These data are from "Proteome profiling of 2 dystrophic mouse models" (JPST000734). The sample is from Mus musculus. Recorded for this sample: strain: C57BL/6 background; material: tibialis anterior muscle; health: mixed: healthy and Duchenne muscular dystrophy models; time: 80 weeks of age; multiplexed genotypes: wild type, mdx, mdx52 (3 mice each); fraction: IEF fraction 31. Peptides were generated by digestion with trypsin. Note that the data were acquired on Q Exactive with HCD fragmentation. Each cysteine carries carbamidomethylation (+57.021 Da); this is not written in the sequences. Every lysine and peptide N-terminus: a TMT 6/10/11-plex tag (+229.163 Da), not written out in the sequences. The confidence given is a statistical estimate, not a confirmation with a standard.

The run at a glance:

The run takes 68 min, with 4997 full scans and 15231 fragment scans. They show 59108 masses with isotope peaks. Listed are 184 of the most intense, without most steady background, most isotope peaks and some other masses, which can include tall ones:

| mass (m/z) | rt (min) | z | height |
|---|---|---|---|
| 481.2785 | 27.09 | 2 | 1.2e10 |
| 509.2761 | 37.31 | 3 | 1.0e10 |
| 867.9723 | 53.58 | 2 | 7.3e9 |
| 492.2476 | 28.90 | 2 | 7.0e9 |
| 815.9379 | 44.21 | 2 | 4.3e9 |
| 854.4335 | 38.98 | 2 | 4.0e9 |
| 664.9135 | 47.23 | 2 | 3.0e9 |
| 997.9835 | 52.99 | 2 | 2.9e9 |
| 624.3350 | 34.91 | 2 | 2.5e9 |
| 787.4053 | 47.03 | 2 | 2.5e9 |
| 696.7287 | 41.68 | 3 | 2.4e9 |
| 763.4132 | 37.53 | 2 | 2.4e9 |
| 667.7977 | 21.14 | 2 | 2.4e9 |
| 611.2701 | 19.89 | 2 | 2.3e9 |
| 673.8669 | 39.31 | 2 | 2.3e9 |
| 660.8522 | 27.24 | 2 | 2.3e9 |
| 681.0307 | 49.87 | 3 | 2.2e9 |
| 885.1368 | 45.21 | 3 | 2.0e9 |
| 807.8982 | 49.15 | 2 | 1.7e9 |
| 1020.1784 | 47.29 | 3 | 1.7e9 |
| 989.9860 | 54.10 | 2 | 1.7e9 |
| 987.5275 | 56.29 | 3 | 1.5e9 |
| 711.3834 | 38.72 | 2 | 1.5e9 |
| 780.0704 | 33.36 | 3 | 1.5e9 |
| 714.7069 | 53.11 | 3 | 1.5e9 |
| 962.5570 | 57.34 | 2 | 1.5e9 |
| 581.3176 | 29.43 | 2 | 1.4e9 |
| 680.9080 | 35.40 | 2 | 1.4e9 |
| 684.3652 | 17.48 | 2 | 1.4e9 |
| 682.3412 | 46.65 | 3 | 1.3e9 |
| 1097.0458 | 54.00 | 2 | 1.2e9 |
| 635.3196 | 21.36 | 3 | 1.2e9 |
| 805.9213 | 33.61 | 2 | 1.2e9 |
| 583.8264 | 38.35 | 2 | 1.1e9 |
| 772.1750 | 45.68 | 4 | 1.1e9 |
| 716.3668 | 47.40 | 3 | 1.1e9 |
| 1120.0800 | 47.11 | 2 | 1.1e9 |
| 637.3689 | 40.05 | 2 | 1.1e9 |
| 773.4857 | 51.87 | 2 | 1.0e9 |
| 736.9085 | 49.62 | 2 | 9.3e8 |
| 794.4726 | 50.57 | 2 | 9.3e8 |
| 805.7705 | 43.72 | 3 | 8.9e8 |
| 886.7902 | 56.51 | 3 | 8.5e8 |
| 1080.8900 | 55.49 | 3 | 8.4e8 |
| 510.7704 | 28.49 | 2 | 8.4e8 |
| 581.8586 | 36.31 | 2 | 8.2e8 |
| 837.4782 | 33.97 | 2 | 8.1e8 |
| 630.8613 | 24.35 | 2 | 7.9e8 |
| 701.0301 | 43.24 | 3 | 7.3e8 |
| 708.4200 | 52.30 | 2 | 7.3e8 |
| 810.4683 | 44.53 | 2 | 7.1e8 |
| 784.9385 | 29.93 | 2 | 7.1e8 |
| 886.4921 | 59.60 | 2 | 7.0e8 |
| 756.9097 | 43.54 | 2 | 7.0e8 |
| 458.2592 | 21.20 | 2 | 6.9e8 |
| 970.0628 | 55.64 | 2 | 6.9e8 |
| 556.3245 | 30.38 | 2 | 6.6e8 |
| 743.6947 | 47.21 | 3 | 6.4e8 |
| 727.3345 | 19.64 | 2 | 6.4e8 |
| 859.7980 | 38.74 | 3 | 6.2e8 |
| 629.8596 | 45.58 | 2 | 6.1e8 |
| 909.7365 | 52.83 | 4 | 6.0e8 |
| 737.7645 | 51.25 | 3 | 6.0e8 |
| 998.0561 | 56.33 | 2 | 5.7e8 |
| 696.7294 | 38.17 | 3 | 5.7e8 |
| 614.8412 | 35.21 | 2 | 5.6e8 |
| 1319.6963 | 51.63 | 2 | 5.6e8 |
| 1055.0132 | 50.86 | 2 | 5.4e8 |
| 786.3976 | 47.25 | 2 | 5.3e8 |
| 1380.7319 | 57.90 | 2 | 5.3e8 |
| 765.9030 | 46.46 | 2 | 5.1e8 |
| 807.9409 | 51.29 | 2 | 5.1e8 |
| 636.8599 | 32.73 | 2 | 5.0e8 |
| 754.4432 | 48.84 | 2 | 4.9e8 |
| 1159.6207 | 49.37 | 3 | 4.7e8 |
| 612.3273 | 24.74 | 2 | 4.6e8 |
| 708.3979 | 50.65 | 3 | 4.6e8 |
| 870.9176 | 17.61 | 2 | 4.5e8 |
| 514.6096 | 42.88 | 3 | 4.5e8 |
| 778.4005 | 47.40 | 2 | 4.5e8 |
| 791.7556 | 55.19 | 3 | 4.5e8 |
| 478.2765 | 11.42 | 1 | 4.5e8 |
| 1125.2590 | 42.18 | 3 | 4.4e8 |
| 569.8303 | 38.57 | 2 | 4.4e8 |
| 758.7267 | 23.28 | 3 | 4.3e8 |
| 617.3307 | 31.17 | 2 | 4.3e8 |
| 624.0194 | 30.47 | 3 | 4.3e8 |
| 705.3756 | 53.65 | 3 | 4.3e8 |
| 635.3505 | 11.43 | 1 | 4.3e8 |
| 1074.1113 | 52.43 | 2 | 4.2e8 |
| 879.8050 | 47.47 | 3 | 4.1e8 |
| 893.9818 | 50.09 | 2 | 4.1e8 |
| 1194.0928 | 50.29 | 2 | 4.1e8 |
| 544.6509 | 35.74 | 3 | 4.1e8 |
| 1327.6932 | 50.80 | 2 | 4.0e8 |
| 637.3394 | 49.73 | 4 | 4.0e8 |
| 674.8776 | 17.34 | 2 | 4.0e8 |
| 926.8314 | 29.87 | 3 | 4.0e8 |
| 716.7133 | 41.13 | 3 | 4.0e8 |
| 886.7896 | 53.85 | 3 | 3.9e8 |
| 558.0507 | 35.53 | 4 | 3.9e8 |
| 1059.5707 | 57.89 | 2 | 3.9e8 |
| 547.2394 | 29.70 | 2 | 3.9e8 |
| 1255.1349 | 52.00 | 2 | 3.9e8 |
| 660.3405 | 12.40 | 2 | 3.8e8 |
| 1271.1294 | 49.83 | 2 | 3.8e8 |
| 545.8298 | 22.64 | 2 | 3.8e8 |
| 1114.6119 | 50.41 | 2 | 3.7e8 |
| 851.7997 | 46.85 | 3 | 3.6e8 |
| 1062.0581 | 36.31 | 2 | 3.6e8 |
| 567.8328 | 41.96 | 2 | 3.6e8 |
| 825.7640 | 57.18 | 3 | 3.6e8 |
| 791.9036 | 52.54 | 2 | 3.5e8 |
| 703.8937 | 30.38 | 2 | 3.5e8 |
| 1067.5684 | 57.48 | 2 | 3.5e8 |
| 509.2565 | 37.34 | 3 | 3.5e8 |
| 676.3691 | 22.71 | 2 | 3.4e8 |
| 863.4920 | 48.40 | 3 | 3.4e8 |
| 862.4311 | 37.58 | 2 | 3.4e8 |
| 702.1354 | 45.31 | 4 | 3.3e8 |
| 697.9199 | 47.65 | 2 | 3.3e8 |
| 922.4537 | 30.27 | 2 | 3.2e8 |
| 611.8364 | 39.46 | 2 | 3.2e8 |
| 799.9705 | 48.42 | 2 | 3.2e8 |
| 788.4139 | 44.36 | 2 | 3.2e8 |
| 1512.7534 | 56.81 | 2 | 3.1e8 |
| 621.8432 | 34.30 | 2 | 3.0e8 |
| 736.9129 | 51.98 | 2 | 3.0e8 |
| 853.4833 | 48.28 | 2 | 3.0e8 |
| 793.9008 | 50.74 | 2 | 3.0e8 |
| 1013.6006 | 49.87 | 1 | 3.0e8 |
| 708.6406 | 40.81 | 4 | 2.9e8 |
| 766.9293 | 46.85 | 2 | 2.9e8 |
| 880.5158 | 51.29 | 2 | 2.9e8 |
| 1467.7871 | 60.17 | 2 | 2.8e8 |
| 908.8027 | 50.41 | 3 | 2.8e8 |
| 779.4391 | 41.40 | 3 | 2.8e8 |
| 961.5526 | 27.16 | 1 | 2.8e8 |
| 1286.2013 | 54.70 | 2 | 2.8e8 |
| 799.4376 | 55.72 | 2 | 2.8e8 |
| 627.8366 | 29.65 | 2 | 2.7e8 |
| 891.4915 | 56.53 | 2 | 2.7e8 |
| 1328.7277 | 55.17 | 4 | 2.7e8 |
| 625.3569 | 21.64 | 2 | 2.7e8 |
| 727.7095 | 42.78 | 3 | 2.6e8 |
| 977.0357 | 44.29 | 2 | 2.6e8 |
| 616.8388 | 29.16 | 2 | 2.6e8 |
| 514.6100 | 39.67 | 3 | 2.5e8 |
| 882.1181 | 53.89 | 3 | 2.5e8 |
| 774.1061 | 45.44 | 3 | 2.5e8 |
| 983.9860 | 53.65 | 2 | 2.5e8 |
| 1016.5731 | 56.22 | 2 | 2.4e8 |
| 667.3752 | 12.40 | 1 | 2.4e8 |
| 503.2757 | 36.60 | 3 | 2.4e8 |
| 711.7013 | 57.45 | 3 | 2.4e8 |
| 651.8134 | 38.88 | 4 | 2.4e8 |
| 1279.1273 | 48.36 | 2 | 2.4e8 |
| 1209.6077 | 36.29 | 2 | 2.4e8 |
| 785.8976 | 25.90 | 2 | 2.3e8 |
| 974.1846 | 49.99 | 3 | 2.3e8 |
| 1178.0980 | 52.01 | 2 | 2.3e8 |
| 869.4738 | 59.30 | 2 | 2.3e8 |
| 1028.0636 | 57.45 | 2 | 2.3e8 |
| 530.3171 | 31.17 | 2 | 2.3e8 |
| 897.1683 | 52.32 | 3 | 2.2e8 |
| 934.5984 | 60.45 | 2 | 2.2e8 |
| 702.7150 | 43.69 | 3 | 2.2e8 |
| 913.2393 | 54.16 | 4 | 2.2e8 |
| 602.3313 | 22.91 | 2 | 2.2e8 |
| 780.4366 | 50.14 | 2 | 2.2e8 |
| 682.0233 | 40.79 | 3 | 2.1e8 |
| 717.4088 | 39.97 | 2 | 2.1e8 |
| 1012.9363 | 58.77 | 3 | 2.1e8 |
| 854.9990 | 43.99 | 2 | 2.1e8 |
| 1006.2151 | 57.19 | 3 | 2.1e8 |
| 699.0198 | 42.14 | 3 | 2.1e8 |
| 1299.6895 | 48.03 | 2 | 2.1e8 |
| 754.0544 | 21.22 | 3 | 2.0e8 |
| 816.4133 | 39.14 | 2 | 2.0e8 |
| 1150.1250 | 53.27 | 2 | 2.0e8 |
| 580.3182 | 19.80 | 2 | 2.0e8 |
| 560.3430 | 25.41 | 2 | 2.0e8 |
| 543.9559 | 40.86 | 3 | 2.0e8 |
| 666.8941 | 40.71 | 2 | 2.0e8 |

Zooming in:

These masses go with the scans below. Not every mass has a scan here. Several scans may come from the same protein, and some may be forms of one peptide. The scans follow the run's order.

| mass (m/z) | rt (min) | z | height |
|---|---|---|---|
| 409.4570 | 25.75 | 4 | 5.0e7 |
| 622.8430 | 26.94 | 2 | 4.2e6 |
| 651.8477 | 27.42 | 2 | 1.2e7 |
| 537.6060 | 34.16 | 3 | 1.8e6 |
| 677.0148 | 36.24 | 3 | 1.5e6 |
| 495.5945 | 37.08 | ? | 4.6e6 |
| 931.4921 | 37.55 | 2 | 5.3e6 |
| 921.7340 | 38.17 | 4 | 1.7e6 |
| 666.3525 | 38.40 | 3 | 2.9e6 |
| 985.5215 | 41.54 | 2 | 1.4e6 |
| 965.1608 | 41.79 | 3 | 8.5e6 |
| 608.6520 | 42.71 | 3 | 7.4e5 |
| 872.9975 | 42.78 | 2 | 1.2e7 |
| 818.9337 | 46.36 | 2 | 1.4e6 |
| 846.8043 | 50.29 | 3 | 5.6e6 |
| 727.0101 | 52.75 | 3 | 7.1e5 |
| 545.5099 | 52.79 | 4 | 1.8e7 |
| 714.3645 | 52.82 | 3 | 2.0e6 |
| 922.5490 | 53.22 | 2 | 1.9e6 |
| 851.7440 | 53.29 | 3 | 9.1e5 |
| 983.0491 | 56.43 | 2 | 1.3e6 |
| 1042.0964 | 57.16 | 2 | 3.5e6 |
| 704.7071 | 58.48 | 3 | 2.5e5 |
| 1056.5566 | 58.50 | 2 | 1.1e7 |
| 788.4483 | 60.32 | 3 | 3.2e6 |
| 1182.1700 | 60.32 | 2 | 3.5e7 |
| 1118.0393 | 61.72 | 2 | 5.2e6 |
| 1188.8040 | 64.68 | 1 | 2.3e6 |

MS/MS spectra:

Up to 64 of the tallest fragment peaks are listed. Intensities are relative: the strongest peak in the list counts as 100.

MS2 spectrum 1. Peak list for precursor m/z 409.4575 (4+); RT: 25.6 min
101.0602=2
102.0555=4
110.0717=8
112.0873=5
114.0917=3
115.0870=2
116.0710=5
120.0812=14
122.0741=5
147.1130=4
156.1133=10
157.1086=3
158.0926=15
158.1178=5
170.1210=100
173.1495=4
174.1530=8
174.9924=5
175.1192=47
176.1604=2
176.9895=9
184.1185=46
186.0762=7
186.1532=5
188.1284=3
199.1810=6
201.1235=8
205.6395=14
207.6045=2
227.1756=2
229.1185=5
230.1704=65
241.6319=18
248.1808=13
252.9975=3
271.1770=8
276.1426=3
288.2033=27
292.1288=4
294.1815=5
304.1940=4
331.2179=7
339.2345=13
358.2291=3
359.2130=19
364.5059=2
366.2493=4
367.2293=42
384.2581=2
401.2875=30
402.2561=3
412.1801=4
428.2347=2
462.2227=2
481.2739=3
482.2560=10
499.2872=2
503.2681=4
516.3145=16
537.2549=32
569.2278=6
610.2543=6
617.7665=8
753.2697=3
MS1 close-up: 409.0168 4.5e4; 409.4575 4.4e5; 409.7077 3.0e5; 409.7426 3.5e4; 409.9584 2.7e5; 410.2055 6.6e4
Annotation: no assignments
Top candidate: unassigned

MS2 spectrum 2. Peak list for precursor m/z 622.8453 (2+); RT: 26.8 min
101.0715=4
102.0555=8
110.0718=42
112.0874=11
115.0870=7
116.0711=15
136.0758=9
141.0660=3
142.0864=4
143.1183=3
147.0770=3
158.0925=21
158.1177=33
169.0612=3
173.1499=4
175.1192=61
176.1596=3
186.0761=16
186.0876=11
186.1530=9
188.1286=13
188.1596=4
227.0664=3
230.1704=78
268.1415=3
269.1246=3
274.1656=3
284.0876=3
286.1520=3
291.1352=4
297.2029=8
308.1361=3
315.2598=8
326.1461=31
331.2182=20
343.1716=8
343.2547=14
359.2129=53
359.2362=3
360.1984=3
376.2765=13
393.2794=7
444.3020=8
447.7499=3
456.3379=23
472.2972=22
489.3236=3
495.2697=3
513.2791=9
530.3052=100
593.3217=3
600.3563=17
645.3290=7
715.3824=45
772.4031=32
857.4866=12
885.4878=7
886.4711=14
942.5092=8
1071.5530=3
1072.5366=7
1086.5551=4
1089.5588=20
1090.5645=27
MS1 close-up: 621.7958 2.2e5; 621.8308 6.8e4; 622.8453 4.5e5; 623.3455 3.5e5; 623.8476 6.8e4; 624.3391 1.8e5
Annotation: 101.07 -> Q immonium; 102.06 -> E immonium; 112.09 -> R-NH3 immonium; 158.09 -> y1-NH3; 175.12 -> y1; 186.09 -> internal GQ; 230.17 -> tag ion; 286.15 -> y2-NH3; 331.22 -> a1; 343.17 -> y3-NH3; 359.21 -> b1; 360.20 -> y3; 444.30 -> a2; 472.30 -> b2; 513.28 -> y5-NH3; 530.31 -> y5; 600.36 -> b3; 645.33 -> y6; 715.38 -> b4; 772.40 -> b5; 885.49 -> b6; 886.47 -> y8; 942.51 -> b7
Top candidate: ELQDGIGQR 99%
Protein: Dystrophin (Dmd, P11531)

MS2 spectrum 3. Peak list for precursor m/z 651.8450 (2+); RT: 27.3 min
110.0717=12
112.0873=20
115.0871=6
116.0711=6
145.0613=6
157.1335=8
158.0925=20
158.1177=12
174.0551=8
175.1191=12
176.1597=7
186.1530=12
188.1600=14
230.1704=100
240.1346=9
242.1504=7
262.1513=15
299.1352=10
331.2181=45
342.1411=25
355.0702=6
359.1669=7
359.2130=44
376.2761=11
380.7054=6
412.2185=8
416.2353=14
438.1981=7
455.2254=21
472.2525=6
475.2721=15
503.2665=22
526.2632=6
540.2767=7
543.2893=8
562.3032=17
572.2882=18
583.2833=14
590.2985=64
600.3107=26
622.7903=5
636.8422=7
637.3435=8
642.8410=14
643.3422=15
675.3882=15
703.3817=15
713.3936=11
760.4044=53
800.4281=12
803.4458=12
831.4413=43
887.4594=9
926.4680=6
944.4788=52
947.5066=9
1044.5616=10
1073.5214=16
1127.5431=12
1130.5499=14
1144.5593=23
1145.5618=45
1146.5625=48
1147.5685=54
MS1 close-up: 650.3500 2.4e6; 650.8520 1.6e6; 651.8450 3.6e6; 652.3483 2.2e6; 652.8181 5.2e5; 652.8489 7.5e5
Annotation: 112.09 -> R-NH3 immonium; 145.06 -> internal GS; 158.09 -> y1-NH3; 175.12 -> y1; 230.17 -> tag ion; 242.15 -> internal IGA; 262.15 -> y2; 331.22 -> a1; 342.14 -> y3-NH3; 359.17 -> y3; 359.21 -> b1; 416.24 -> b2; 455.23 -> y4-NH3; 472.25 -> y4; 475.27 -> a3; 503.27 -> b3; 526.26 -> y5-NH3; 543.29 -> y5; 562.30 -> a4; 572.29 -> b4-H2O; 583.28 -> y6-NH3; 590.30 -> b4; 600.31 -> y6; 642.84 -> precursor-H2O 2+; 643.34 -> precursor-H2O 2+ M+1; 675.39 -> a5; 703.38 -> b5; 713.39 -> y7; 760.40 -> b6; 800.43 -> y8; 803.45 -> a7; 831.44 -> b7; 887.46 -> y9; 926.47 -> y10-H2O; 944.48 -> y10
Top candidate: EGSSIGAID[Dehydrated]SR 90%
Protein: Citrate synthase, mitochondrial (Cs, Q9CZU6)

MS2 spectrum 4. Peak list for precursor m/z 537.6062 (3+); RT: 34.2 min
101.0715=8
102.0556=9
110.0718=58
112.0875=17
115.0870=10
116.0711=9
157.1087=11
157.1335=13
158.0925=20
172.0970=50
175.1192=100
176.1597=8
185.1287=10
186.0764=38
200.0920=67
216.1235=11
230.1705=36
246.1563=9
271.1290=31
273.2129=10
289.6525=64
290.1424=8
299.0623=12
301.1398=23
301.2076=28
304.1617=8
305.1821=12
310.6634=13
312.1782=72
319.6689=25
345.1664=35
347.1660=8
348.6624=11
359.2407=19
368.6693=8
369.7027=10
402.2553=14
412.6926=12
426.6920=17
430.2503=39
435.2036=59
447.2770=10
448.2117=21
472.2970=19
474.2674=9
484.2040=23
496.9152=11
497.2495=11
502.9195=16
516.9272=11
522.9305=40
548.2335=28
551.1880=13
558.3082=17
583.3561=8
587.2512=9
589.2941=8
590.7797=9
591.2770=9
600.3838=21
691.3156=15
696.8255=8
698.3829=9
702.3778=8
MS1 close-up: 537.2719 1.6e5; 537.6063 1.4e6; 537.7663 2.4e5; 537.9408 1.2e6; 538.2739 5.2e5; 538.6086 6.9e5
Annotation: 101.07 -> Q immonium; 102.06 -> E immonium; 112.09 -> R-NH3 immonium; 157.11 -> y1-H2O; 158.09 -> y1-NH3; 175.12 -> y1; 230.17 -> tag ion; 246.16 -> y2; 273.21 -> a1; 301.21 -> b1; 359.24 -> y3; 368.67 -> y6-NH3 2+; 402.26 -> a2; 430.25 -> b2; 558.31 -> b3; 583.36 -> y5-NH3; 600.38 -> y5
Top candidate: AEQQTADQLLAR with a calcium ion in place of two protons (+37.947 Da) (unlocalised) 90%
Protein: Laminin subunit gamma-1 (Lamc1, P02468)

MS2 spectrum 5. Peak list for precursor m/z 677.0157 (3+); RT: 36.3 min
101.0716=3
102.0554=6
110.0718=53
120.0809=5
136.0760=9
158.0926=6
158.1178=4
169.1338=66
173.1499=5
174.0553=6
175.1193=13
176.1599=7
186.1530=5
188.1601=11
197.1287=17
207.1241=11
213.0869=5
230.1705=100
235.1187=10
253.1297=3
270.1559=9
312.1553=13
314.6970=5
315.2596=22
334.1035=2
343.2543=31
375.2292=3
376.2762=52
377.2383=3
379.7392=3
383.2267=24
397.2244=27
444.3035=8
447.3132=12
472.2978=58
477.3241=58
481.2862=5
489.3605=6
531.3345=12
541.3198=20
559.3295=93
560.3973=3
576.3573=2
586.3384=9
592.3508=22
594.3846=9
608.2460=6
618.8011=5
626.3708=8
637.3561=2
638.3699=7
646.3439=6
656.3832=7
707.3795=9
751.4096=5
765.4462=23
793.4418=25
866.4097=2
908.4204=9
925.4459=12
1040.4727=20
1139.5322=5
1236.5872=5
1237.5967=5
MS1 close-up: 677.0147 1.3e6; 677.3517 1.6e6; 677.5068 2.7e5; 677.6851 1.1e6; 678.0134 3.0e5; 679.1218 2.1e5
Annotation: 102.06 -> E immonium; 110.07 -> H immonium; 169.13 -> internal PV-CO; 197.13 -> internal PV; 207.12 -> internal PH-CO; 230.17 -> tag ion; 235.12 -> internal PH; 312.16 -> internal PVD; 315.26 -> a1; 334.10 -> internal DW[Dioxidation]; 343.25 -> b1; 376.28 -> y1; 397.22 -> b5 2+; 444.30 -> a2; 472.30 -> b2; 477.32 -> y2; 531.33 -> a3; 541.32 -> b3-H2O; 559.33 -> b3; 592.35 -> y3; 618.80 -> y8 2+; 638.37 -> b4-H2O; 656.38 -> b4; 707.38 -> y4; 765.45 -> a5; 793.44 -> b5; 908.42 -> y5-NH3; 925.45 -> y5; 1040.47 -> y6; 1236.59 -> y8; 1237.60 -> y8 M+1
Top candidate: IESPHPVDW[Dioxidation]DDTK 90%
Protein: ATP-dependent DNA/RNA helicase DHX36 (Dhx36, Q8VHK9)

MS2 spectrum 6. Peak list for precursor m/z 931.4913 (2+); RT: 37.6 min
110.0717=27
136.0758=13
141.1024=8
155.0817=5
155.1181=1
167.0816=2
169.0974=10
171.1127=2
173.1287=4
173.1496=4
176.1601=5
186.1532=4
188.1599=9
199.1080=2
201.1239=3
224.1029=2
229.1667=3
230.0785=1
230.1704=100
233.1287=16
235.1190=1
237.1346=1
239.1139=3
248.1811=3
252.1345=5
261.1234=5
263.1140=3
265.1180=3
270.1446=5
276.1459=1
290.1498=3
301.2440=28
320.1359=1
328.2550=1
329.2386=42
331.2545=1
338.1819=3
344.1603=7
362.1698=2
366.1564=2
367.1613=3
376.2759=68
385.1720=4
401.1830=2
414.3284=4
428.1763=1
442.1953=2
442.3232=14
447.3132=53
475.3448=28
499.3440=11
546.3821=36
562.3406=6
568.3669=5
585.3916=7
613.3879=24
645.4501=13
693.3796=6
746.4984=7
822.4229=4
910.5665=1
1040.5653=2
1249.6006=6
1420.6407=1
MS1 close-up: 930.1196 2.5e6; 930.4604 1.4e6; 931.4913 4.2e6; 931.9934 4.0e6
Annotation: 171.11 -> internal LG; 230.17 -> tag ion; 301.24 -> a1; 329.24 -> b1; 376.28 -> y1; 414.33 -> a2; 428.18 -> internal PSNE; 442.32 -> b2; 447.31 -> y2; 499.34 -> b3; 562.34 -> y3; 585.39 -> a4; 613.39 -> b4; 693.38 -> y4; 822.42 -> y5; 1040.57 -> b8; 1249.60 -> y9
Top candidate: VLGNPSNEEMN[Deamidated]AK 99%
Protein: Myosin light chain 1/3, skeletal muscle isoform (Myl1, P05977)

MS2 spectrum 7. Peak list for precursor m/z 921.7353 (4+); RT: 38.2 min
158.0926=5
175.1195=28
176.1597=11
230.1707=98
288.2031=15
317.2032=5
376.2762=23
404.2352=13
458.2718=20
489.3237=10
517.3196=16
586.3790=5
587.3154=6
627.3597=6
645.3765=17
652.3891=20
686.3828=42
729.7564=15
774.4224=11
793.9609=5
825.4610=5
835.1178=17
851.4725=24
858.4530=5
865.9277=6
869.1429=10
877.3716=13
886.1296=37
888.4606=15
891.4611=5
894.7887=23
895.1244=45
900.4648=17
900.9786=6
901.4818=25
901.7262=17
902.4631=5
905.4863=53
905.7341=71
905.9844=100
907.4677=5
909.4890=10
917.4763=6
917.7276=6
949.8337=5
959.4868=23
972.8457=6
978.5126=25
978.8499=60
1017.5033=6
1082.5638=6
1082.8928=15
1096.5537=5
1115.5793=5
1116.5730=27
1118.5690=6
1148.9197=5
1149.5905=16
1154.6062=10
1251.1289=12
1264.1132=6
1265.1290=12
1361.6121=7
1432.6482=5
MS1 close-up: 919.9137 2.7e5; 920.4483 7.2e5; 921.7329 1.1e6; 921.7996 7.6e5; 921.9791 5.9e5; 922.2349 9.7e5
Annotation: 158.09 -> y1-NH3; 175.12 -> y1; 230.17 -> tag ion; 317.20 -> b1; 404.24 -> b2; 458.27 -> y4-CH4SO; 489.32 -> a3; 517.32 -> b3; 586.38 -> internal DLK; 587.32 -> y5-CH4SO; 627.36 -> b4-H2O; 645.38 -> b4; 686.38 -> y6-CH4SO; 729.76 -> b13 3+; 774.42 -> b5; 793.96 -> b10 2+; 825.46 -> b16 3+; 851.47 -> b11 2+; 888.46 -> b6; 894.79 -> y19 3+; 895.12 -> y19 3+ M+1; 902.46 -> y8-CH4SO; 905.49 -> precursor-CH4SO 4+; 905.73 -> precursor-CH4SO 4+ M+1; 905.98 -> precursor-CH4SO 4+ M+2; 978.51 -> b20 3+; 978.85 -> b20 3+ M+1; 1116.57 -> b8; 1361.61 -> y12-CH4SO; 1432.65 -> y13-CH4SO
Top candidate: SSLQENLDLKDKQASEENTDVETVM[Oxidation]R picked at isotope +1 98%
Protein: Supervillin (Svil, Q8K4L3)

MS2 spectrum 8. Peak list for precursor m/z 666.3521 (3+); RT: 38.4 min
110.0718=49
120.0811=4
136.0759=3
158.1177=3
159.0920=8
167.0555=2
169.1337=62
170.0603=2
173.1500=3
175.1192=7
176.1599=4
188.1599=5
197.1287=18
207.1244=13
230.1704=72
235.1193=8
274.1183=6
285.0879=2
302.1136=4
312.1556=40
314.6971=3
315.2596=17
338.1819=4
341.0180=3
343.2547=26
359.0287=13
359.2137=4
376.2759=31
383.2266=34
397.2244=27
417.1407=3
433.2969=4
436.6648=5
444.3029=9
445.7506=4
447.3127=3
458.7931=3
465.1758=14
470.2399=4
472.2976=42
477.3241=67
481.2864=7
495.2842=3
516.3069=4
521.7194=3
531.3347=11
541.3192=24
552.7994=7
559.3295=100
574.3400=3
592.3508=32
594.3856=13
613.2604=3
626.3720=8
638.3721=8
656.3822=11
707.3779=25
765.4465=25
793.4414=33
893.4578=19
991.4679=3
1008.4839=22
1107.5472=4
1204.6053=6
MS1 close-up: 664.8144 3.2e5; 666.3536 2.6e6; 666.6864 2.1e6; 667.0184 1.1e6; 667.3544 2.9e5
Compared with scan 5, this peptide measures about 31.99 Da lighter. Recurring here: scan 5's b3, b4, b5, b5 2+, y1, y2, y3 and y4. Shifted by that mass: scan 5's y5 to 893.46, y6 to 1008.48, y8 to 1204.61.
Annotation: 110.07 -> H immonium; 159.09 -> W immonium; 169.13 -> internal PV-CO; 197.13 -> internal PV; 207.12 -> internal PH-CO; 230.17 -> tag ion; 235.12 -> internal PH; 274.12 -> internal DW-CO; 302.11 -> internal DW; 312.16 -> internal PVD; 315.26 -> a1; 343.25 -> b1; 376.28 -> y1; 397.22 -> b5 2+; 417.14 -> internal DWD; 444.30 -> a2; 445.75 -> b6 2+; 472.30 -> b2; 477.32 -> y2; 495.28 -> b7 2+; 531.33 -> a3; 541.32 -> b3-H2O; 552.80 -> b8 2+; 559.33 -> b3; 574.34 -> y3-H2O; 592.35 -> y3; 613.26 -> internal PVDWD; 638.37 -> b4-H2O; 656.38 -> b4; 707.38 -> y4; 765.45 -> a5; 793.44 -> b5; 893.46 -> y5; 1008.48 -> y6; 1107.55 -> y7; 1204.61 -> y8
Top candidate: IESPHPVDWDDTK 99%
Protein: ATP-dependent DNA/RNA helicase DHX36 (Dhx36, Q8VHK9)

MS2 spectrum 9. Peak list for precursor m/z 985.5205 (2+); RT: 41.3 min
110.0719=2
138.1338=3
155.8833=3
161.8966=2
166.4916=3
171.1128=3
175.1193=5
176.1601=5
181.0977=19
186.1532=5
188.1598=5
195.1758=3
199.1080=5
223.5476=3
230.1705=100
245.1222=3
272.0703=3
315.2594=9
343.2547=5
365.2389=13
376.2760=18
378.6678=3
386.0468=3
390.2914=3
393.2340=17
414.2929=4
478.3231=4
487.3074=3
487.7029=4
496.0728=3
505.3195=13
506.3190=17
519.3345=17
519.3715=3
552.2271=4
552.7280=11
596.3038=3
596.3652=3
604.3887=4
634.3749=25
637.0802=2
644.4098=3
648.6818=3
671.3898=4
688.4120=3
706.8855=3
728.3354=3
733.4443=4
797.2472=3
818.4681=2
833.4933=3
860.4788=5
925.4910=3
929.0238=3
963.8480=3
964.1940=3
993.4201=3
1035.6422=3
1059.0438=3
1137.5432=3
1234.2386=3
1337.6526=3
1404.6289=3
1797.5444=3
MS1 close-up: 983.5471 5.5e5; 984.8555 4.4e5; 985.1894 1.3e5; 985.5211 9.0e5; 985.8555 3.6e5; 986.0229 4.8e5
Annotation: 230.17 -> tag ion; 365.24 -> a1; 376.28 -> y1; 393.23 -> b1; 478.32 -> a2; 487.31 -> y2-H2O; 505.32 -> y2; 506.32 -> b2; 604.39 -> y3; 634.37 -> b3; 733.44 -> b4; 833.49 -> y5; 1137.54 -> b7
Top candidate: YLQVECDTQVEK 99%
Protein: Conserved oligomeric Golgi complex subunit 4 (Cog4, Q8R1U1)

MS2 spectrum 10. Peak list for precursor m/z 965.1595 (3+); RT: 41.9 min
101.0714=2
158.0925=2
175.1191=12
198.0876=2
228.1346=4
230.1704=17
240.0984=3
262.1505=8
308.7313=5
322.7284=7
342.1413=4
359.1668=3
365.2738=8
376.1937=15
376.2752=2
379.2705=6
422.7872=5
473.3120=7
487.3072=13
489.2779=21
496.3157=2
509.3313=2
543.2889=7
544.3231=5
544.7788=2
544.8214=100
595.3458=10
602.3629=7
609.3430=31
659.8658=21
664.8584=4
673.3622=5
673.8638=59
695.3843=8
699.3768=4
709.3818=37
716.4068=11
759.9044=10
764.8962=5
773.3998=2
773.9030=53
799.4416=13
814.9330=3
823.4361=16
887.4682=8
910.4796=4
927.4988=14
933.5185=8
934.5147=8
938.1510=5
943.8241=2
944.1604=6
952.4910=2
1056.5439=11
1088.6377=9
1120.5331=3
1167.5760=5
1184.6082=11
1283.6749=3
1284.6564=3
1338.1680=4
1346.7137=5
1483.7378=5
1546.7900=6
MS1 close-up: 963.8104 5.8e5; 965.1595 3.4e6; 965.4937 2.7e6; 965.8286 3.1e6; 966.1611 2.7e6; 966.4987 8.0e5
Annotation: 101.07 -> Q immonium; 158.09 -> y1-NH3; 175.12 -> y1; 228.13 -> internal VQ; 230.17 -> tag ion; 262.15 -> y2; 322.73 -> b2 2+; 359.17 -> y3-NH3; 376.19 -> y3; 379.27 -> b3 2+; 422.79 -> b4 2+; 487.31 -> b5 2+; 489.28 -> y4; 544.82 -> b6 2+; 602.36 -> y5; 609.34 -> b7 2+; 664.86 -> b8-H2O 2+; 673.86 -> b8 2+; 699.38 -> y6-NH3; 709.38 -> b9 2+; 716.41 -> y6; 764.90 -> b10-H2O 2+; 773.90 -> b10 2+; 799.44 -> y7-CH4SO; 823.44 -> b11 2+; 887.47 -> b12 2+; 927.50 -> y8-CH4SO; 943.82 -> precursor-CH4SO 3+; 944.16 -> precursor-CH4SO 3+ M+1; 1056.54 -> y9-CH4SO; 1088.64 -> b6; 1120.53 -> y9; 1184.61 -> y10-CH4SO; 1283.67 -> y11-CH4SO; 1346.71 -> b8; 1546.79 -> b10
Top candidate: GKLSEDEEAEVQEQM[Oxidation]NLLNSR 99%
Protein: Dystrophin (Dmd, P11531)

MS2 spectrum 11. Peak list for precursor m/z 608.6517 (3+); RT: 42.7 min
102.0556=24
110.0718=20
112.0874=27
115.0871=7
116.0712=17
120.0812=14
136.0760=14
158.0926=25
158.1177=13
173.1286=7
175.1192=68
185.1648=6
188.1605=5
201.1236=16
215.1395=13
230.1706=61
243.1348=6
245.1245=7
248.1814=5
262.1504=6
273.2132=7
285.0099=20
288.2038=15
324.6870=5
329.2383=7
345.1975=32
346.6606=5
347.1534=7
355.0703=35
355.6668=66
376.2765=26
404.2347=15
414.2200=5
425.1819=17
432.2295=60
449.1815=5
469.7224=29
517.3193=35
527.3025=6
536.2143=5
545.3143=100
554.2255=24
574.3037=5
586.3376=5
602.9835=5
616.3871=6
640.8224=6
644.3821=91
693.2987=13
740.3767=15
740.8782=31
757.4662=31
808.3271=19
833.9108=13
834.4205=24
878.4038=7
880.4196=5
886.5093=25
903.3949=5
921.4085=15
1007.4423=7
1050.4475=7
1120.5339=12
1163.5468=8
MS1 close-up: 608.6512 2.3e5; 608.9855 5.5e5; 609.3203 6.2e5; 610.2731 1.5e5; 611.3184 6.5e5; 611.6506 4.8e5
Annotation: 102.06 -> E immonium; 112.09 -> R-NH3 immonium; 158.09 -> y1-NH3; 173.13 -> internal SI-CO; 175.12 -> y1; 201.12 -> internal SI; 215.14 -> internal LE-CO; 230.17 -> tag ion; 243.13 -> internal LE; 245.12 -> y2-NH3; 262.15 -> y2; 345.20 -> b1; 346.66 -> y5-H2O 2+; 347.15 -> y5-NH3 2+; 355.67 -> y5 2+; 404.23 -> a2; 414.22 -> b2-H2O; 425.18 -> y3; 432.23 -> b2; 449.18 -> internal REM[Dioxidation]; 469.72 -> y7 2+; 517.32 -> a3; 527.30 -> b3-H2O; 536.21 -> y4-H2O; 545.31 -> b3; 554.23 -> y4; 616.39 -> a4; 644.38 -> b4; 693.30 -> y5-NH3; 740.38 -> y12 2+; 757.47 -> b5; 808.33 -> y6-NH3; 886.51 -> b6; 921.41 -> y7-NH3; 1050.45 -> y8-NH3; 1163.55 -> y9-NH3
Top candidate: DSIVLELDREM[Dioxidation]SR 90%
Protein: Coatomer subunit epsilon (Cope, O89079)

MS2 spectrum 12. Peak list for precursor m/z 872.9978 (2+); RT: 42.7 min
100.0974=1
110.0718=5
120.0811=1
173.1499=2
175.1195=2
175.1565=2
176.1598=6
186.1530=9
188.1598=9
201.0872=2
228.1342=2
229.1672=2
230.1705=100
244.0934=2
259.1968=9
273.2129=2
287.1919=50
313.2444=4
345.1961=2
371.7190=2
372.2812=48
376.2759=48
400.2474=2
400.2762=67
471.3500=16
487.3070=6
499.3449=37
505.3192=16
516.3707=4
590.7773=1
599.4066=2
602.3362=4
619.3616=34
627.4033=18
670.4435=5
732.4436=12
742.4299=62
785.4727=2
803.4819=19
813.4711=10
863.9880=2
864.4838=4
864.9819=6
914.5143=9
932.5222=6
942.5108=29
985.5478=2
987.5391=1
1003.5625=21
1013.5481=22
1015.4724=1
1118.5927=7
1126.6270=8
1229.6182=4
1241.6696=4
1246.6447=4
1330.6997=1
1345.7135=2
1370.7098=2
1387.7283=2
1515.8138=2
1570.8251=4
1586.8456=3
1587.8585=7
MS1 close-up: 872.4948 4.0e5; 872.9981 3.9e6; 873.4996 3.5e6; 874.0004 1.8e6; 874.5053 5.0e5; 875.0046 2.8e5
Annotation: 201.09 -> internal AE; 228.13 -> internal VQ; 230.17 -> tag ion; 244.09 -> internal QD; 259.20 -> a1; 287.19 -> b1; 372.28 -> a2; 376.28 -> y1; 400.28 -> b2; 471.35 -> a3; 487.31 -> y2-H2O; 499.34 -> b3; 505.32 -> y2; 599.41 -> a4; 602.34 -> y3-NH3; 619.36 -> y3; 627.40 -> b4; 732.44 -> y4; 742.43 -> b5; 785.47 -> y5-H2O; 803.48 -> y5; 813.47 -> b6; 863.99 -> precursor-H2O 2+; 864.48 -> precursor-NH3 2+; 864.98 -> precursor-NH3 2+ M+1; 914.51 -> y6-H2O; 932.52 -> y6; 942.51 -> b7; 985.55 -> y7-H2O; 1003.56 -> y7; 1013.55 -> b8; 1118.59 -> y8; 1126.63 -> b9; 1229.62 -> y9-NH3; 1246.64 -> y9; 1345.71 -> y10
Top candidate: GLVQDAEAINEK 99%
Protein: Laminin subunit alpha-2 (Lama2, Q60675)

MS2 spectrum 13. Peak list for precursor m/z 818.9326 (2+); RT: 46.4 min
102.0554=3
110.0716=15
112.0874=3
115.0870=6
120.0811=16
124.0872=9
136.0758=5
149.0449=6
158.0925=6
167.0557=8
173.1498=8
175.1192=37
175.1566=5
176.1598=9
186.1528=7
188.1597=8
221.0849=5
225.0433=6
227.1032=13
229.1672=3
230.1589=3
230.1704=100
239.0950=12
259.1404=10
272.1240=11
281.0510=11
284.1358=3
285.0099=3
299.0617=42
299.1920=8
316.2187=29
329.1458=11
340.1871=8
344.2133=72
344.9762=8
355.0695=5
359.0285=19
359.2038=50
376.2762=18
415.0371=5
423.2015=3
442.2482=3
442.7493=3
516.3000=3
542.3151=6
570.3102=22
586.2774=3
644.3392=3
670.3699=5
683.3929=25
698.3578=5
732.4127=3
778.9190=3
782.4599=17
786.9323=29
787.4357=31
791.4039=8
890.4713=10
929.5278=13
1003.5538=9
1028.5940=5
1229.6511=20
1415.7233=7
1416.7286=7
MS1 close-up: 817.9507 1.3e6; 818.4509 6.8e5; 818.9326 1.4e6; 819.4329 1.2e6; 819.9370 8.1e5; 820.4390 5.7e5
Annotation: 102.06 -> E immonium; 112.09 -> R-NH3 immonium; 120.08 -> F immonium; 158.09 -> y1-NH3; 175.12 -> y1; 230.17 -> tag ion; 259.14 -> y2-NH3; 316.22 -> a1; 340.19 -> internal PEI; 344.21 -> b1; 359.20 -> y3-CH4SO; 423.20 -> y3; 542.32 -> a3; 570.31 -> b3; 644.34 -> y6-CH4SO; 683.39 -> b4; 782.46 -> b5; 786.93 -> precursor-CH4SO 2+; 787.44 -> precursor-CH4SO 2+ M+1; 791.40 -> y7-CH4SO; 890.47 -> y8-CH4SO; 929.53 -> b6; 1003.55 -> y9-CH4SO; 1028.59 -> b7; 1229.65 -> y11-CH4SO
Top candidate: NPEIVFVADM[Oxidation]TR 99%
Protein: Intermembrane lipid transfer protein VPS13A (Vps13a, Q5H8C4)

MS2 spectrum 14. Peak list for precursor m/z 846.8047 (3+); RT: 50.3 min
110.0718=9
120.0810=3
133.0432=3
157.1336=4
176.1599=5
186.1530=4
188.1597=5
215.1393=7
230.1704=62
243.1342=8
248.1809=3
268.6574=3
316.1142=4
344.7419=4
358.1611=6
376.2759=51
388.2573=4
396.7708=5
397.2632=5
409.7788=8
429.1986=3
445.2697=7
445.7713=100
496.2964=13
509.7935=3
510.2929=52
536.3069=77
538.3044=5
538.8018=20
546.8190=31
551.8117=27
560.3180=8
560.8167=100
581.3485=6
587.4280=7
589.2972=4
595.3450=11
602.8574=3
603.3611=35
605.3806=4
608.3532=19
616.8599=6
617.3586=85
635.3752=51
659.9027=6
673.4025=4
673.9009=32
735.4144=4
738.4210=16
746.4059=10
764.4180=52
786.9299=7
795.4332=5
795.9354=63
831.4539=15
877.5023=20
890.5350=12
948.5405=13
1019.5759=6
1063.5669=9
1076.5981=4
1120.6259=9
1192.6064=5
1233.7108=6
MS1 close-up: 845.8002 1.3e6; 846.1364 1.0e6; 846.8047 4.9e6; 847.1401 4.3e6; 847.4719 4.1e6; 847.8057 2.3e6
Annotation: 133.04 -> C(cam) immonium; 215.14 -> internal TL; 230.17 -> tag ion; 243.13 -> internal LE; 268.66 -> y2 2+; 316.11 -> internal EDA; 344.74 -> b2 2+; 358.16 -> internal LED; 376.28 -> y1; 388.26 -> b3 2+; 429.20 -> internal LEDA; 445.77 -> b4 2+; 510.29 -> b5 2+; 536.31 -> y2; 551.81 -> b6-H2O 2+; 560.82 -> b6 2+; 587.43 -> b1; 608.35 -> b7-H2O 2+; 617.36 -> b7 2+; 635.38 -> y3; 673.90 -> b8 2+; 738.42 -> b9 2+; 746.41 -> y4-H2O; 764.42 -> y4; 786.93 -> b10-H2O 2+; 795.94 -> b10 2+; 831.45 -> b11 2+; 877.50 -> y5; 890.54 -> b4; 948.54 -> y6; 1019.58 -> b5; 1063.57 -> y7; 1120.63 -> b6; 1192.61 -> y8; 1233.71 -> b7
Top candidate: KTSDETLLEDAIEVCK 99%
Protein: Ubiquitin carboxyl-terminal hydrolase isozyme L3 (Uchl3, Q9JKB1)

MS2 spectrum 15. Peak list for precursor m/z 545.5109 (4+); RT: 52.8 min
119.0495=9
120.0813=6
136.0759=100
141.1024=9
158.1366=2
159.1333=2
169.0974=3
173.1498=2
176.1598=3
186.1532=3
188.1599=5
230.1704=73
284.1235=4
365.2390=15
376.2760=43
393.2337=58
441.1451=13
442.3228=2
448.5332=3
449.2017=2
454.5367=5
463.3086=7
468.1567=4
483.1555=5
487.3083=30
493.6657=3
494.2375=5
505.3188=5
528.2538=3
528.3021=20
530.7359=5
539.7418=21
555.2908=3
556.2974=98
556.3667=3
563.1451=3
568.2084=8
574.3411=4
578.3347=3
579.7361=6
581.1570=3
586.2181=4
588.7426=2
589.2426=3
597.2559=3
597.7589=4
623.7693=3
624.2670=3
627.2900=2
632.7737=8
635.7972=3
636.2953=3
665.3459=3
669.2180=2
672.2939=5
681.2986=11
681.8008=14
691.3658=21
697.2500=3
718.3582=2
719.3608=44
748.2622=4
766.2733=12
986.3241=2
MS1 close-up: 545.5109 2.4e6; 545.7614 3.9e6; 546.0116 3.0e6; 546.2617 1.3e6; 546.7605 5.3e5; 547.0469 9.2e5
Annotation: 120.08 -> F immonium; 136.08 -> Y immonium; 141.10 -> internal PA-CO; 169.10 -> internal PA; 230.17 -> tag ion; 284.12 -> internal PAD; 365.24 -> a1; 376.28 -> y1; 393.23 -> b1; 487.31 -> y2-H2O; 505.32 -> y2; 528.30 -> a2; 530.74 -> y6-H2O 2+; 539.74 -> y6 2+; 556.30 -> b2; 588.74 -> y7-NH3 2+; 597.26 -> y7 2+; 597.76 -> y7 2+ M+1; 623.77 -> y8-H2O 2+; 624.27 -> y8-NH3 2+; 632.77 -> y8 2+; 665.35 -> y3; 672.29 -> y9-H2O 2+; 681.30 -> y9 2+; 681.80 -> y9 2+ M+1; 691.37 -> a3; 697.25 -> internal PADFVE[Cation:Ca]; 719.36 -> b3
Top candidate: YYYVPADFVECEK plus a calcium ion in place of two protons (+37.947 Da), site not determined 90%
Protein: Phosphorylase b kinase regulatory subunit beta (Phkb, Q7TSH2)

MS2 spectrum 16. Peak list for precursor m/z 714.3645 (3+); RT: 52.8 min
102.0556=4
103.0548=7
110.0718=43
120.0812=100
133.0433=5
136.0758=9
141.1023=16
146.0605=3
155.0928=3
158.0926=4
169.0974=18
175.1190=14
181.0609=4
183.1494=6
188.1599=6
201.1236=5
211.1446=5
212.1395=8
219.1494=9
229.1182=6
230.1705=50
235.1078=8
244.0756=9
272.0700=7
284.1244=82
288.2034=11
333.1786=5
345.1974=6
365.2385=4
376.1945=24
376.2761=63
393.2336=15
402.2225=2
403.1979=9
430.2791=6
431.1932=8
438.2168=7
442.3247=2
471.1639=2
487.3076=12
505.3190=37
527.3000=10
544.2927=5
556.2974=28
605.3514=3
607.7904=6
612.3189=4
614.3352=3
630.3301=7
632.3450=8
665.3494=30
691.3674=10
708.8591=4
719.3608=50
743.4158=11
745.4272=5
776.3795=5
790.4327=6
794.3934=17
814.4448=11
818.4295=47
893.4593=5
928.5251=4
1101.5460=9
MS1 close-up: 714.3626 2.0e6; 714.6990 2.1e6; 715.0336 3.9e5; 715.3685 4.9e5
Relative to scan 15, the neutral mass is about 37.94 Da lighter. Shared peaks include scan 15's b1, b2, b3, y1, y2 and y3.
Annotation: 102.06 -> E immonium; 120.08 -> F immonium; 133.04 -> C(cam) immonium; 136.08 -> Y immonium; 141.10 -> internal PA-CO; 169.10 -> internal PA; 201.12 -> internal VE-CO; 229.12 -> internal VE; 230.17 -> tag ion; 284.12 -> internal PAD; 333.18 -> y3 2+; 365.24 -> a1; 376.28 -> y1; 393.23 -> b1; 431.19 -> internal PADF; 487.31 -> y2-H2O; 505.32 -> y2; 556.30 -> b2; 665.35 -> y3; 691.37 -> a3; 719.36 -> b3; 776.38 -> y4-H2O; 790.43 -> a4; 794.39 -> y4; 818.43 -> b4; 893.46 -> y5; 1101.55 -> b7
Top candidate: YYYVPADFVECEK 99%
Protein: Phosphorylase b kinase regulatory subunit beta (Phkb, Q7TSH2)

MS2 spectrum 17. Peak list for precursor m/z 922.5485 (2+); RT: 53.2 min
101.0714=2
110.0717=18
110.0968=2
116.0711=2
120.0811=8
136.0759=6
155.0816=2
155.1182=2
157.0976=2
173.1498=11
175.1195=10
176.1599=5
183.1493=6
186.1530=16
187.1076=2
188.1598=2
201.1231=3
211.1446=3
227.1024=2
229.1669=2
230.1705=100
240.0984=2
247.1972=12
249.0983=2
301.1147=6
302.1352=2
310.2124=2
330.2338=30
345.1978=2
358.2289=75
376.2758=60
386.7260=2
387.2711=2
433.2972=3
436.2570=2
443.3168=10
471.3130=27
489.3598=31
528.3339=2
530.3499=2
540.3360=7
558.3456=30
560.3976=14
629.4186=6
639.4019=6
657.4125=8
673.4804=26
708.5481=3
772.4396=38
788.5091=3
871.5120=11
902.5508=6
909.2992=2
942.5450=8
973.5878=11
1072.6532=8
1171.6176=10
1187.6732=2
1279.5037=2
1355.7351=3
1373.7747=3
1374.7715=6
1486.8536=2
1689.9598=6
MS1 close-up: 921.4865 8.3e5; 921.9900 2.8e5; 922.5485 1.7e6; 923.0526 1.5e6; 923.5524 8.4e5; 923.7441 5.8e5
Annotation: 101.07 -> Q immonium; 187.11 -> internal SV; 201.12 -> internal IS; 230.17 -> tag ion; 301.11 -> internal AND; 302.14 -> internal SVD; 330.23 -> a1; 358.23 -> b1; 376.28 -> y1; 443.32 -> a2; 471.31 -> b2; 489.36 -> y2; 530.35 -> a3; 540.34 -> b3-H2O; 558.35 -> b3; 560.40 -> y3; 629.42 -> a4; 639.40 -> b4-H2O; 657.41 -> b4; 673.48 -> y4; 772.44 -> b5; 788.51 -> y5; 871.51 -> b6; 902.55 -> y6; 942.55 -> b7; 973.59 -> y7; 1072.65 -> y8; 1171.62 -> b9; 1187.67 -> y9; 1355.74 -> b11; 1373.77 -> y11
Top candidate: QISVDVANDLALK 99%
Protein: Dystrophin (Dmd, P11531)

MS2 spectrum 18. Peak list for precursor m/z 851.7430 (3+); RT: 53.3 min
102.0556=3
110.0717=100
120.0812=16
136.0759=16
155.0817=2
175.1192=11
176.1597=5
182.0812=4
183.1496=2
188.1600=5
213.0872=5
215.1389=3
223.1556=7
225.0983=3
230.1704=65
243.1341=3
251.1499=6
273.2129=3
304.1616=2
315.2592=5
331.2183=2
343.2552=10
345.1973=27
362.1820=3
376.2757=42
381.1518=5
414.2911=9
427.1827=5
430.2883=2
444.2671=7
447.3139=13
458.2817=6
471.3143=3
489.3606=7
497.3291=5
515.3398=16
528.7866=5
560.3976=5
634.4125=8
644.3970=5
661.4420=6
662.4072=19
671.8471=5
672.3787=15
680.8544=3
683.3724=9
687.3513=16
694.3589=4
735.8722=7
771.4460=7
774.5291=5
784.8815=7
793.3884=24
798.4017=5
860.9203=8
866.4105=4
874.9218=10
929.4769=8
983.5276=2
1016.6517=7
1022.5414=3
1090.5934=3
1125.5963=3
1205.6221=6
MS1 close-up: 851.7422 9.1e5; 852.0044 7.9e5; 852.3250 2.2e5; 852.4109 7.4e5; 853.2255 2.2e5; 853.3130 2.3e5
Annotation: 102.06 -> E immonium; 110.07 -> H immonium; 120.08 -> F immonium; 136.08 -> Y immonium; 182.08 -> y1; 215.14 -> internal IE-CO; 223.16 -> internal HI-CO; 230.17 -> tag ion; 243.13 -> internal IE; 251.15 -> internal HI; 315.26 -> a1; 343.26 -> b1; 381.15 -> internal N[Deamidated]HQ; 414.29 -> b2; 497.33 -> b3-H2O; 515.34 -> b3; 634.41 -> a4; 644.40 -> b4-H2O; 662.41 -> b4; 671.85 -> b10 2+; 735.87 -> b11 2+; 784.88 -> b12-NH3 2+; 793.39 -> b12 2+; 866.41 -> b13-NH3 2+; 874.92 -> b13 2+; 1090.59 -> b8; 1205.62 -> b9
Top candidate: LATFPTTEN[Deamidated]HQDYPFHIEY 95%
Protein: 1,5-anhydro-D-fructose reductase (Akr1e2, Q9DCT1)

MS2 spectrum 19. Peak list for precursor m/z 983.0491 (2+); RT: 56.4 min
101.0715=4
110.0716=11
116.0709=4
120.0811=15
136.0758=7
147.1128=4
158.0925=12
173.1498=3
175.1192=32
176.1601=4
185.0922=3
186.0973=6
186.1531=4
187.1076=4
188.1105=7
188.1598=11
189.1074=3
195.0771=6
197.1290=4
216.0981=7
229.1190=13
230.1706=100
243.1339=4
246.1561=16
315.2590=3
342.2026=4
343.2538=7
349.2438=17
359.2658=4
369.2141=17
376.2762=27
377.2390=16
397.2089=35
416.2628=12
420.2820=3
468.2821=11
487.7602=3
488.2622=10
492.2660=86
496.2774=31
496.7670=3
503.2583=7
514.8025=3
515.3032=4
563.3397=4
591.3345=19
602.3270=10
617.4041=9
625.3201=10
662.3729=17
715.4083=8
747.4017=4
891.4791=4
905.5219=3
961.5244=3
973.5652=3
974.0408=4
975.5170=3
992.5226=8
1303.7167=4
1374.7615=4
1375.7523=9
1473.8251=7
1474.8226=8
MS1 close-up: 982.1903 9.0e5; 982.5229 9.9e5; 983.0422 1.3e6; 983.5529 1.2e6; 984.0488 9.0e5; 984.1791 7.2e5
Annotation: 101.07 -> Q immonium; 120.08 -> F immonium; 158.09 -> y1-NH3; 175.12 -> y1; 230.17 -> tag ion; 349.24 -> a1; 377.24 -> b1; 416.26 -> y3; 492.27 -> b2; 563.34 -> a3; 591.33 -> b3; 662.37 -> b4; 747.40 -> y6; 891.48 -> b6; 973.57 -> y8; 974.04 -> precursor-H2O 2+; 992.52 -> b7; 1303.72 -> y11; 1374.76 -> y12; 1473.83 -> y13; 1474.82 -> y13 M+1
Top candidate: FDVATQTLLTTEQLR 99%
Protein: Alanine--tRNA ligase, mitochondrial (Aars2, Q14CH7)

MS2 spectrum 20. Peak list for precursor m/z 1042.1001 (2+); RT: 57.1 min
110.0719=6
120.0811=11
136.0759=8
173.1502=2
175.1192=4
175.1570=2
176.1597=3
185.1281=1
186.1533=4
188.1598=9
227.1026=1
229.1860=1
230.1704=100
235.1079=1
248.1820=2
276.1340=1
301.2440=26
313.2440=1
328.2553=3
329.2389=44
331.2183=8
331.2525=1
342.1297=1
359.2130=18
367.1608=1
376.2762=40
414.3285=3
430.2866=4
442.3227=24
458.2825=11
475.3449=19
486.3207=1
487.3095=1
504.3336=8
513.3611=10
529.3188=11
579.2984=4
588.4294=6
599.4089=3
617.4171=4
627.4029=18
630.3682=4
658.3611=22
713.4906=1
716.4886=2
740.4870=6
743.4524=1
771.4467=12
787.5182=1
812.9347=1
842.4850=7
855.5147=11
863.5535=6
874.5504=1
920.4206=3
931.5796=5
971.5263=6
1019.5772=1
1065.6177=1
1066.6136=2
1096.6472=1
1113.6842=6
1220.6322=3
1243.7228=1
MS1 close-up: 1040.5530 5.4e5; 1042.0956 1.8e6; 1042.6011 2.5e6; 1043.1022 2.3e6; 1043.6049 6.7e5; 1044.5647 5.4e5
Annotation: 120.08 -> F immonium; 136.08 -> Y immonium; 185.13 -> internal IA; 230.17 -> tag ion; 276.13 -> internal FQ; 301.24 -> a1; 329.24 -> b1; 376.28 -> y1; 414.33 -> a2; 442.32 -> b2; 475.34 -> y2; 513.36 -> b3; 588.43 -> y3; 599.41 -> a4; 627.40 -> b4; 716.49 -> y4; 740.49 -> b5; 855.51 -> b6; 863.55 -> y5; 1065.62 -> y7; 1066.61 -> y7 M+1; 1220.63 -> b9
Top candidate: VIANLDYSDFQIVK 99%
Protein: Acylphosphatase-1 (Acyp1, P56376)

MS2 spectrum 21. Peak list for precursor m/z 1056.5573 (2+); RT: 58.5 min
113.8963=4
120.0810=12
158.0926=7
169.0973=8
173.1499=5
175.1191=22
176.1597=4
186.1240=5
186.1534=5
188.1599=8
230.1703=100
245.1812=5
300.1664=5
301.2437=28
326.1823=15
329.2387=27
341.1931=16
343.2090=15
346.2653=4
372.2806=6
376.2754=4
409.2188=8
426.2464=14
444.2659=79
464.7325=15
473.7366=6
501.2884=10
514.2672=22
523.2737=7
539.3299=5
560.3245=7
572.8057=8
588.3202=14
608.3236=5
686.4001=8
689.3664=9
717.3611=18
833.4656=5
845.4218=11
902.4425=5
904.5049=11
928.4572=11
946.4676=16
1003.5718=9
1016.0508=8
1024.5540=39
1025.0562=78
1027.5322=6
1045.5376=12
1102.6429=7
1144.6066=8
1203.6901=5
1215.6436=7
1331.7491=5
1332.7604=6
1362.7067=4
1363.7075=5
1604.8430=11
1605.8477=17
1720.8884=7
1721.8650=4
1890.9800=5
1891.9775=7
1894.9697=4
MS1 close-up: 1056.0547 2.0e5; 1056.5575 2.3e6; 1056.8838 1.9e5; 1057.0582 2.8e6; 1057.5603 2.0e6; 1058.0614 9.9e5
Annotation: 120.08 -> F immonium; 158.09 -> y1-NH3; 169.10 -> internal PA; 175.12 -> y1; 230.17 -> tag ion; 301.24 -> a1; 326.18 -> y3-NH3; 329.24 -> b1; 343.21 -> y3; 426.25 -> y4-CH4SO; 444.27 -> b2; 501.29 -> b3; 539.33 -> y5-CH4SO; 560.32 -> a4; 588.32 -> b4; 686.40 -> y6-CH4SO; 689.37 -> y12-H2O 2+; 717.36 -> b5; 833.47 -> y7-CH4SO; 845.42 -> b6; 904.50 -> y8-CH4SO; 928.46 -> b7-H2O; 946.47 -> b7; 1003.57 -> y9-CH4SO; 1024.55 -> precursor-CH4SO 2+; 1025.06 -> precursor-CH4SO 2+ M+1; 1027.53 -> b8-H2O; 1045.54 -> b8; 1102.64 -> y10-CH4SO; 1144.61 -> b9; 1203.69 -> y11-CH4SO; 1215.64 -> b10; 1331.75 -> y12-CH4SO; 1332.76 -> y12-CH4SO M+1; 1362.71 -> b11; 1363.71 -> b11 M+1; 1604.84 -> b13-H2O; 1605.85 -> b13-NH3
Top candidate: VN[Deamidated]GSEQTVVAFFIM[Oxidation]PAR 99%
Protein: Glycogen [starch] synthase, muscle (Gys1, Q9Z1E4)

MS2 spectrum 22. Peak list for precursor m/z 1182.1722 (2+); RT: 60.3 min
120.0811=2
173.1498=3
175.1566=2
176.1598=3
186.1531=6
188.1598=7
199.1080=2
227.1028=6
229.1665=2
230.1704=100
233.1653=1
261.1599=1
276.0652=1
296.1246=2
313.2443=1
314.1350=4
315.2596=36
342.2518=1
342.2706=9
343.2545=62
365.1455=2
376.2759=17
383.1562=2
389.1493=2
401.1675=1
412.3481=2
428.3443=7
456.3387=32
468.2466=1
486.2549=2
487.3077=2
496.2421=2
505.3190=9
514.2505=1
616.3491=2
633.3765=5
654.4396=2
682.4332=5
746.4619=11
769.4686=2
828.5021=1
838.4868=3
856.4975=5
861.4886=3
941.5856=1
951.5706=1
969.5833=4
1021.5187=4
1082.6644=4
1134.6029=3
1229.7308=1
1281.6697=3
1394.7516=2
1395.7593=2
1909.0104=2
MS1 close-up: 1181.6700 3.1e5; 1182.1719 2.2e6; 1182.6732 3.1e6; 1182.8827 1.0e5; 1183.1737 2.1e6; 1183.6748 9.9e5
Annotation: 120.08 -> F immonium; 199.11 -> internal PE-CO; 227.10 -> internal PE; 230.17 -> tag ion; 233.17 -> internal LF-CO; 261.16 -> internal LF; 276.07 -> internal CD; 296.12 -> internal PES-H2O; 314.14 -> internal PES; 315.26 -> a1; 343.25 -> b1; 376.28 -> y1; 389.15 -> internal LCD; 401.17 -> internal PESS; 428.34 -> a2; 456.34 -> b2; 487.31 -> y2-H2O; 505.32 -> y2; 514.25 -> internal PESSI; 616.35 -> y3-NH3; 633.38 -> y3; 654.44 -> a4; 682.43 -> b4; 746.46 -> y4; 769.47 -> b5; 828.50 -> a6; 838.49 -> b6-H2O; 856.50 -> b6; 861.49 -> y5; 941.59 -> a7; 951.57 -> b7-H2O; 969.58 -> b7; 1021.52 -> y6; 1082.66 -> b8; 1134.60 -> y7; 1229.73 -> b9; 1281.67 -> y8; 1394.75 -> y9; 1395.76 -> y9 M+1
Top candidate: ILPESSILFLCDLQEK 99%
Protein: Isochorismatase domain-containing protein 2A (Isoc2a, P85094)

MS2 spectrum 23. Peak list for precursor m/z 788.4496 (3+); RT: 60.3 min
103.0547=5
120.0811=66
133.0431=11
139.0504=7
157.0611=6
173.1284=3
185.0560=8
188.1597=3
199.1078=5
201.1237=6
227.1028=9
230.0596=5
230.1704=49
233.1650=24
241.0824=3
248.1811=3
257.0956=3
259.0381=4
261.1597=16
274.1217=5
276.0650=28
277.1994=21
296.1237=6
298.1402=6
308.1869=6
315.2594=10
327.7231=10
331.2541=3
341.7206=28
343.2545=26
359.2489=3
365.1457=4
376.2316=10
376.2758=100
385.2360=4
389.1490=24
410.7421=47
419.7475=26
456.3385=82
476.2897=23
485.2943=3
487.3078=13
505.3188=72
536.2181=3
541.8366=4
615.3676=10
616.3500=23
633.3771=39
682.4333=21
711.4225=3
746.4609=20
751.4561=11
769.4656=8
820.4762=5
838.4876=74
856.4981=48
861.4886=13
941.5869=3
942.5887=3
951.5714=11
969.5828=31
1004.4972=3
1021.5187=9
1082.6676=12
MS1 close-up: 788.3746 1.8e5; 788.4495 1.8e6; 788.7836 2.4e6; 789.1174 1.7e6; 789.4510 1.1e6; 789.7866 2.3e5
Same neutral mass as scan 22, at another charge and at about the same time. Recurring here: scan 22's b7, b8, y1, y2, y3, y4, y5 and y6.
Annotation: 120.08 -> F immonium; 133.04 -> C(cam) immonium; 173.13 -> internal SI-CO; 199.11 -> internal PE-CO; 201.12 -> internal SI; 227.10 -> internal PE; 230.17 -> tag ion; 233.17 -> internal LF-CO; 261.16 -> internal LF; 274.12 -> internal LC; 276.07 -> internal CD; 308.19 -> y3-H2O 2+; 315.26 -> a1; 343.25 -> b1; 359.25 -> y1-NH3; 376.28 -> y1; 389.15 -> internal LCD; 456.34 -> b2; 487.31 -> y2-H2O; 505.32 -> y2; 536.22 -> internal FLCD; 615.37 -> y3-H2O; 616.35 -> y3-NH3; 633.38 -> y3; 682.43 -> b4; 746.46 -> y4; 751.46 -> b5-H2O; 769.47 -> b5; 838.49 -> b6-H2O; 856.50 -> b6; 861.49 -> y5; 941.59 -> a7; 942.59 -> a7 M+1; 951.57 -> b7-H2O; 969.58 -> b7; 1004.50 -> y6-NH3; 1021.52 -> y6; 1082.67 -> b8
Top candidate: ILPESSILFLCDLQEK 99%
Protein: Isochorismatase domain-containing protein 2A (Isoc2a, P85094)

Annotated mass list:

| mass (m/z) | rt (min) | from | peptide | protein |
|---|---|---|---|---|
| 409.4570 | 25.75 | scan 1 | unknown | - |
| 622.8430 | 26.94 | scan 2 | ELQDGIGQR | Dmd |
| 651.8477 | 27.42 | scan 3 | EGSSIGAID[Dehydrated]SR | Cs |
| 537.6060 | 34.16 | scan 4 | AEQQTADQLLAR and a calcium ion in place of two protons (+37.947 Da), position not fixed by the fragments | Lamc1 |
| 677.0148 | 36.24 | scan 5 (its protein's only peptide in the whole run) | IESPHPVDW[Dioxidation]DDTK | Dhx36 (rests on one peptide) |
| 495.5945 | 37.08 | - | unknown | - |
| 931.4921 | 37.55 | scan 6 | VLGNPSNEEMN[Deamidated]AK | Myl1 |
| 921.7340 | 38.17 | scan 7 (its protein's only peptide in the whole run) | SSLQENLDLKDKQASEENTDVETVM[Oxidation]R picked at isotope +1 | Svil (rests on one peptide) |
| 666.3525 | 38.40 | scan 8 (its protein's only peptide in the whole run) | IESPHPVDWDDTK | Dhx36 (rests on one peptide) |
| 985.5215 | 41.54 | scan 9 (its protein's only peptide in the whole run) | YLQVECDTQVEK | Cog4 (rests on one peptide) |
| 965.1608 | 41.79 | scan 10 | GKLSEDEEAEVQEQM[Oxidation]NLLNSR | Dmd |
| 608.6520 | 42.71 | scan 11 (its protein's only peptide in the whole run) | DSIVLELDREM[Dioxidation]SR | Cope (rests on one peptide) |
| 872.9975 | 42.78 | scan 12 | GLVQDAEAINEK | Lama2 |
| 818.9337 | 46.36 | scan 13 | NPEIVFVADM[Oxidation]TR | Vps13a |
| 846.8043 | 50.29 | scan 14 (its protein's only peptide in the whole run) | KTSDETLLEDAIEVCK | Uchl3 (rests on one peptide) |
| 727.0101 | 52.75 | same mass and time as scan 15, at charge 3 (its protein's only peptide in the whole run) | YYYVPADFVECEK with a calcium ion in place of two protons (+37.947 Da) (unlocalised) | Phkb (rests on one peptide) |
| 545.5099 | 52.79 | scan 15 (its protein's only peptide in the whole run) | YYYVPADFVECEK plus a calcium ion in place of two protons (+37.947 Da), site not determined | Phkb (rests on one peptide) |
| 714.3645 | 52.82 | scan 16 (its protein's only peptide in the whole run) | YYYVPADFVECEK | Phkb (rests on one peptide) |
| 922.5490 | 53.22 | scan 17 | QISVDVANDLALK | Dmd |
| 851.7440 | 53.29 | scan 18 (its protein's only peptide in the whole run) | LATFPTTEN[Deamidated]HQDYPFHIEY | Akr1e2 (rests on one peptide) |
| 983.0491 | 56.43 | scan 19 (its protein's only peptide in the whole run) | FDVATQTLLTTEQLR | Aars2 (rests on one peptide) |
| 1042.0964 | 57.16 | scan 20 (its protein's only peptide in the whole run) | VIANLDYSDFQIVK | Acyp1 (rests on one peptide) |
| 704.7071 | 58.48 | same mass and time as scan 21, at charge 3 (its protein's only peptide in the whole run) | VN[Deamidated]GSEQTVVAFFIM[Oxidation]PAR | Gys1 (rests on one peptide) |
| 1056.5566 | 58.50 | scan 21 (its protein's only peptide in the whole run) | VN[Deamidated]GSEQTVVAFFIM[Oxidation]PAR | Gys1 (rests on one peptide) |
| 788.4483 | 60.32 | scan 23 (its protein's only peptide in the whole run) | ILPESSILFLCDLQEK | Isoc2a (rests on one peptide) |
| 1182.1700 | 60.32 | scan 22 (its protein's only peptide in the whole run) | ILPESSILFLCDLQEK | Isoc2a (rests on one peptide) |
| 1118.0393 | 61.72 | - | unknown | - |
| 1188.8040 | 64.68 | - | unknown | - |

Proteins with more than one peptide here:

- Scans 2, 10 and 17: 3 peptides of Dystrophin (Dmd, P11531). These scans cover residues 412-432, 2149-2157 and 2627-2639 of its 3678 residues.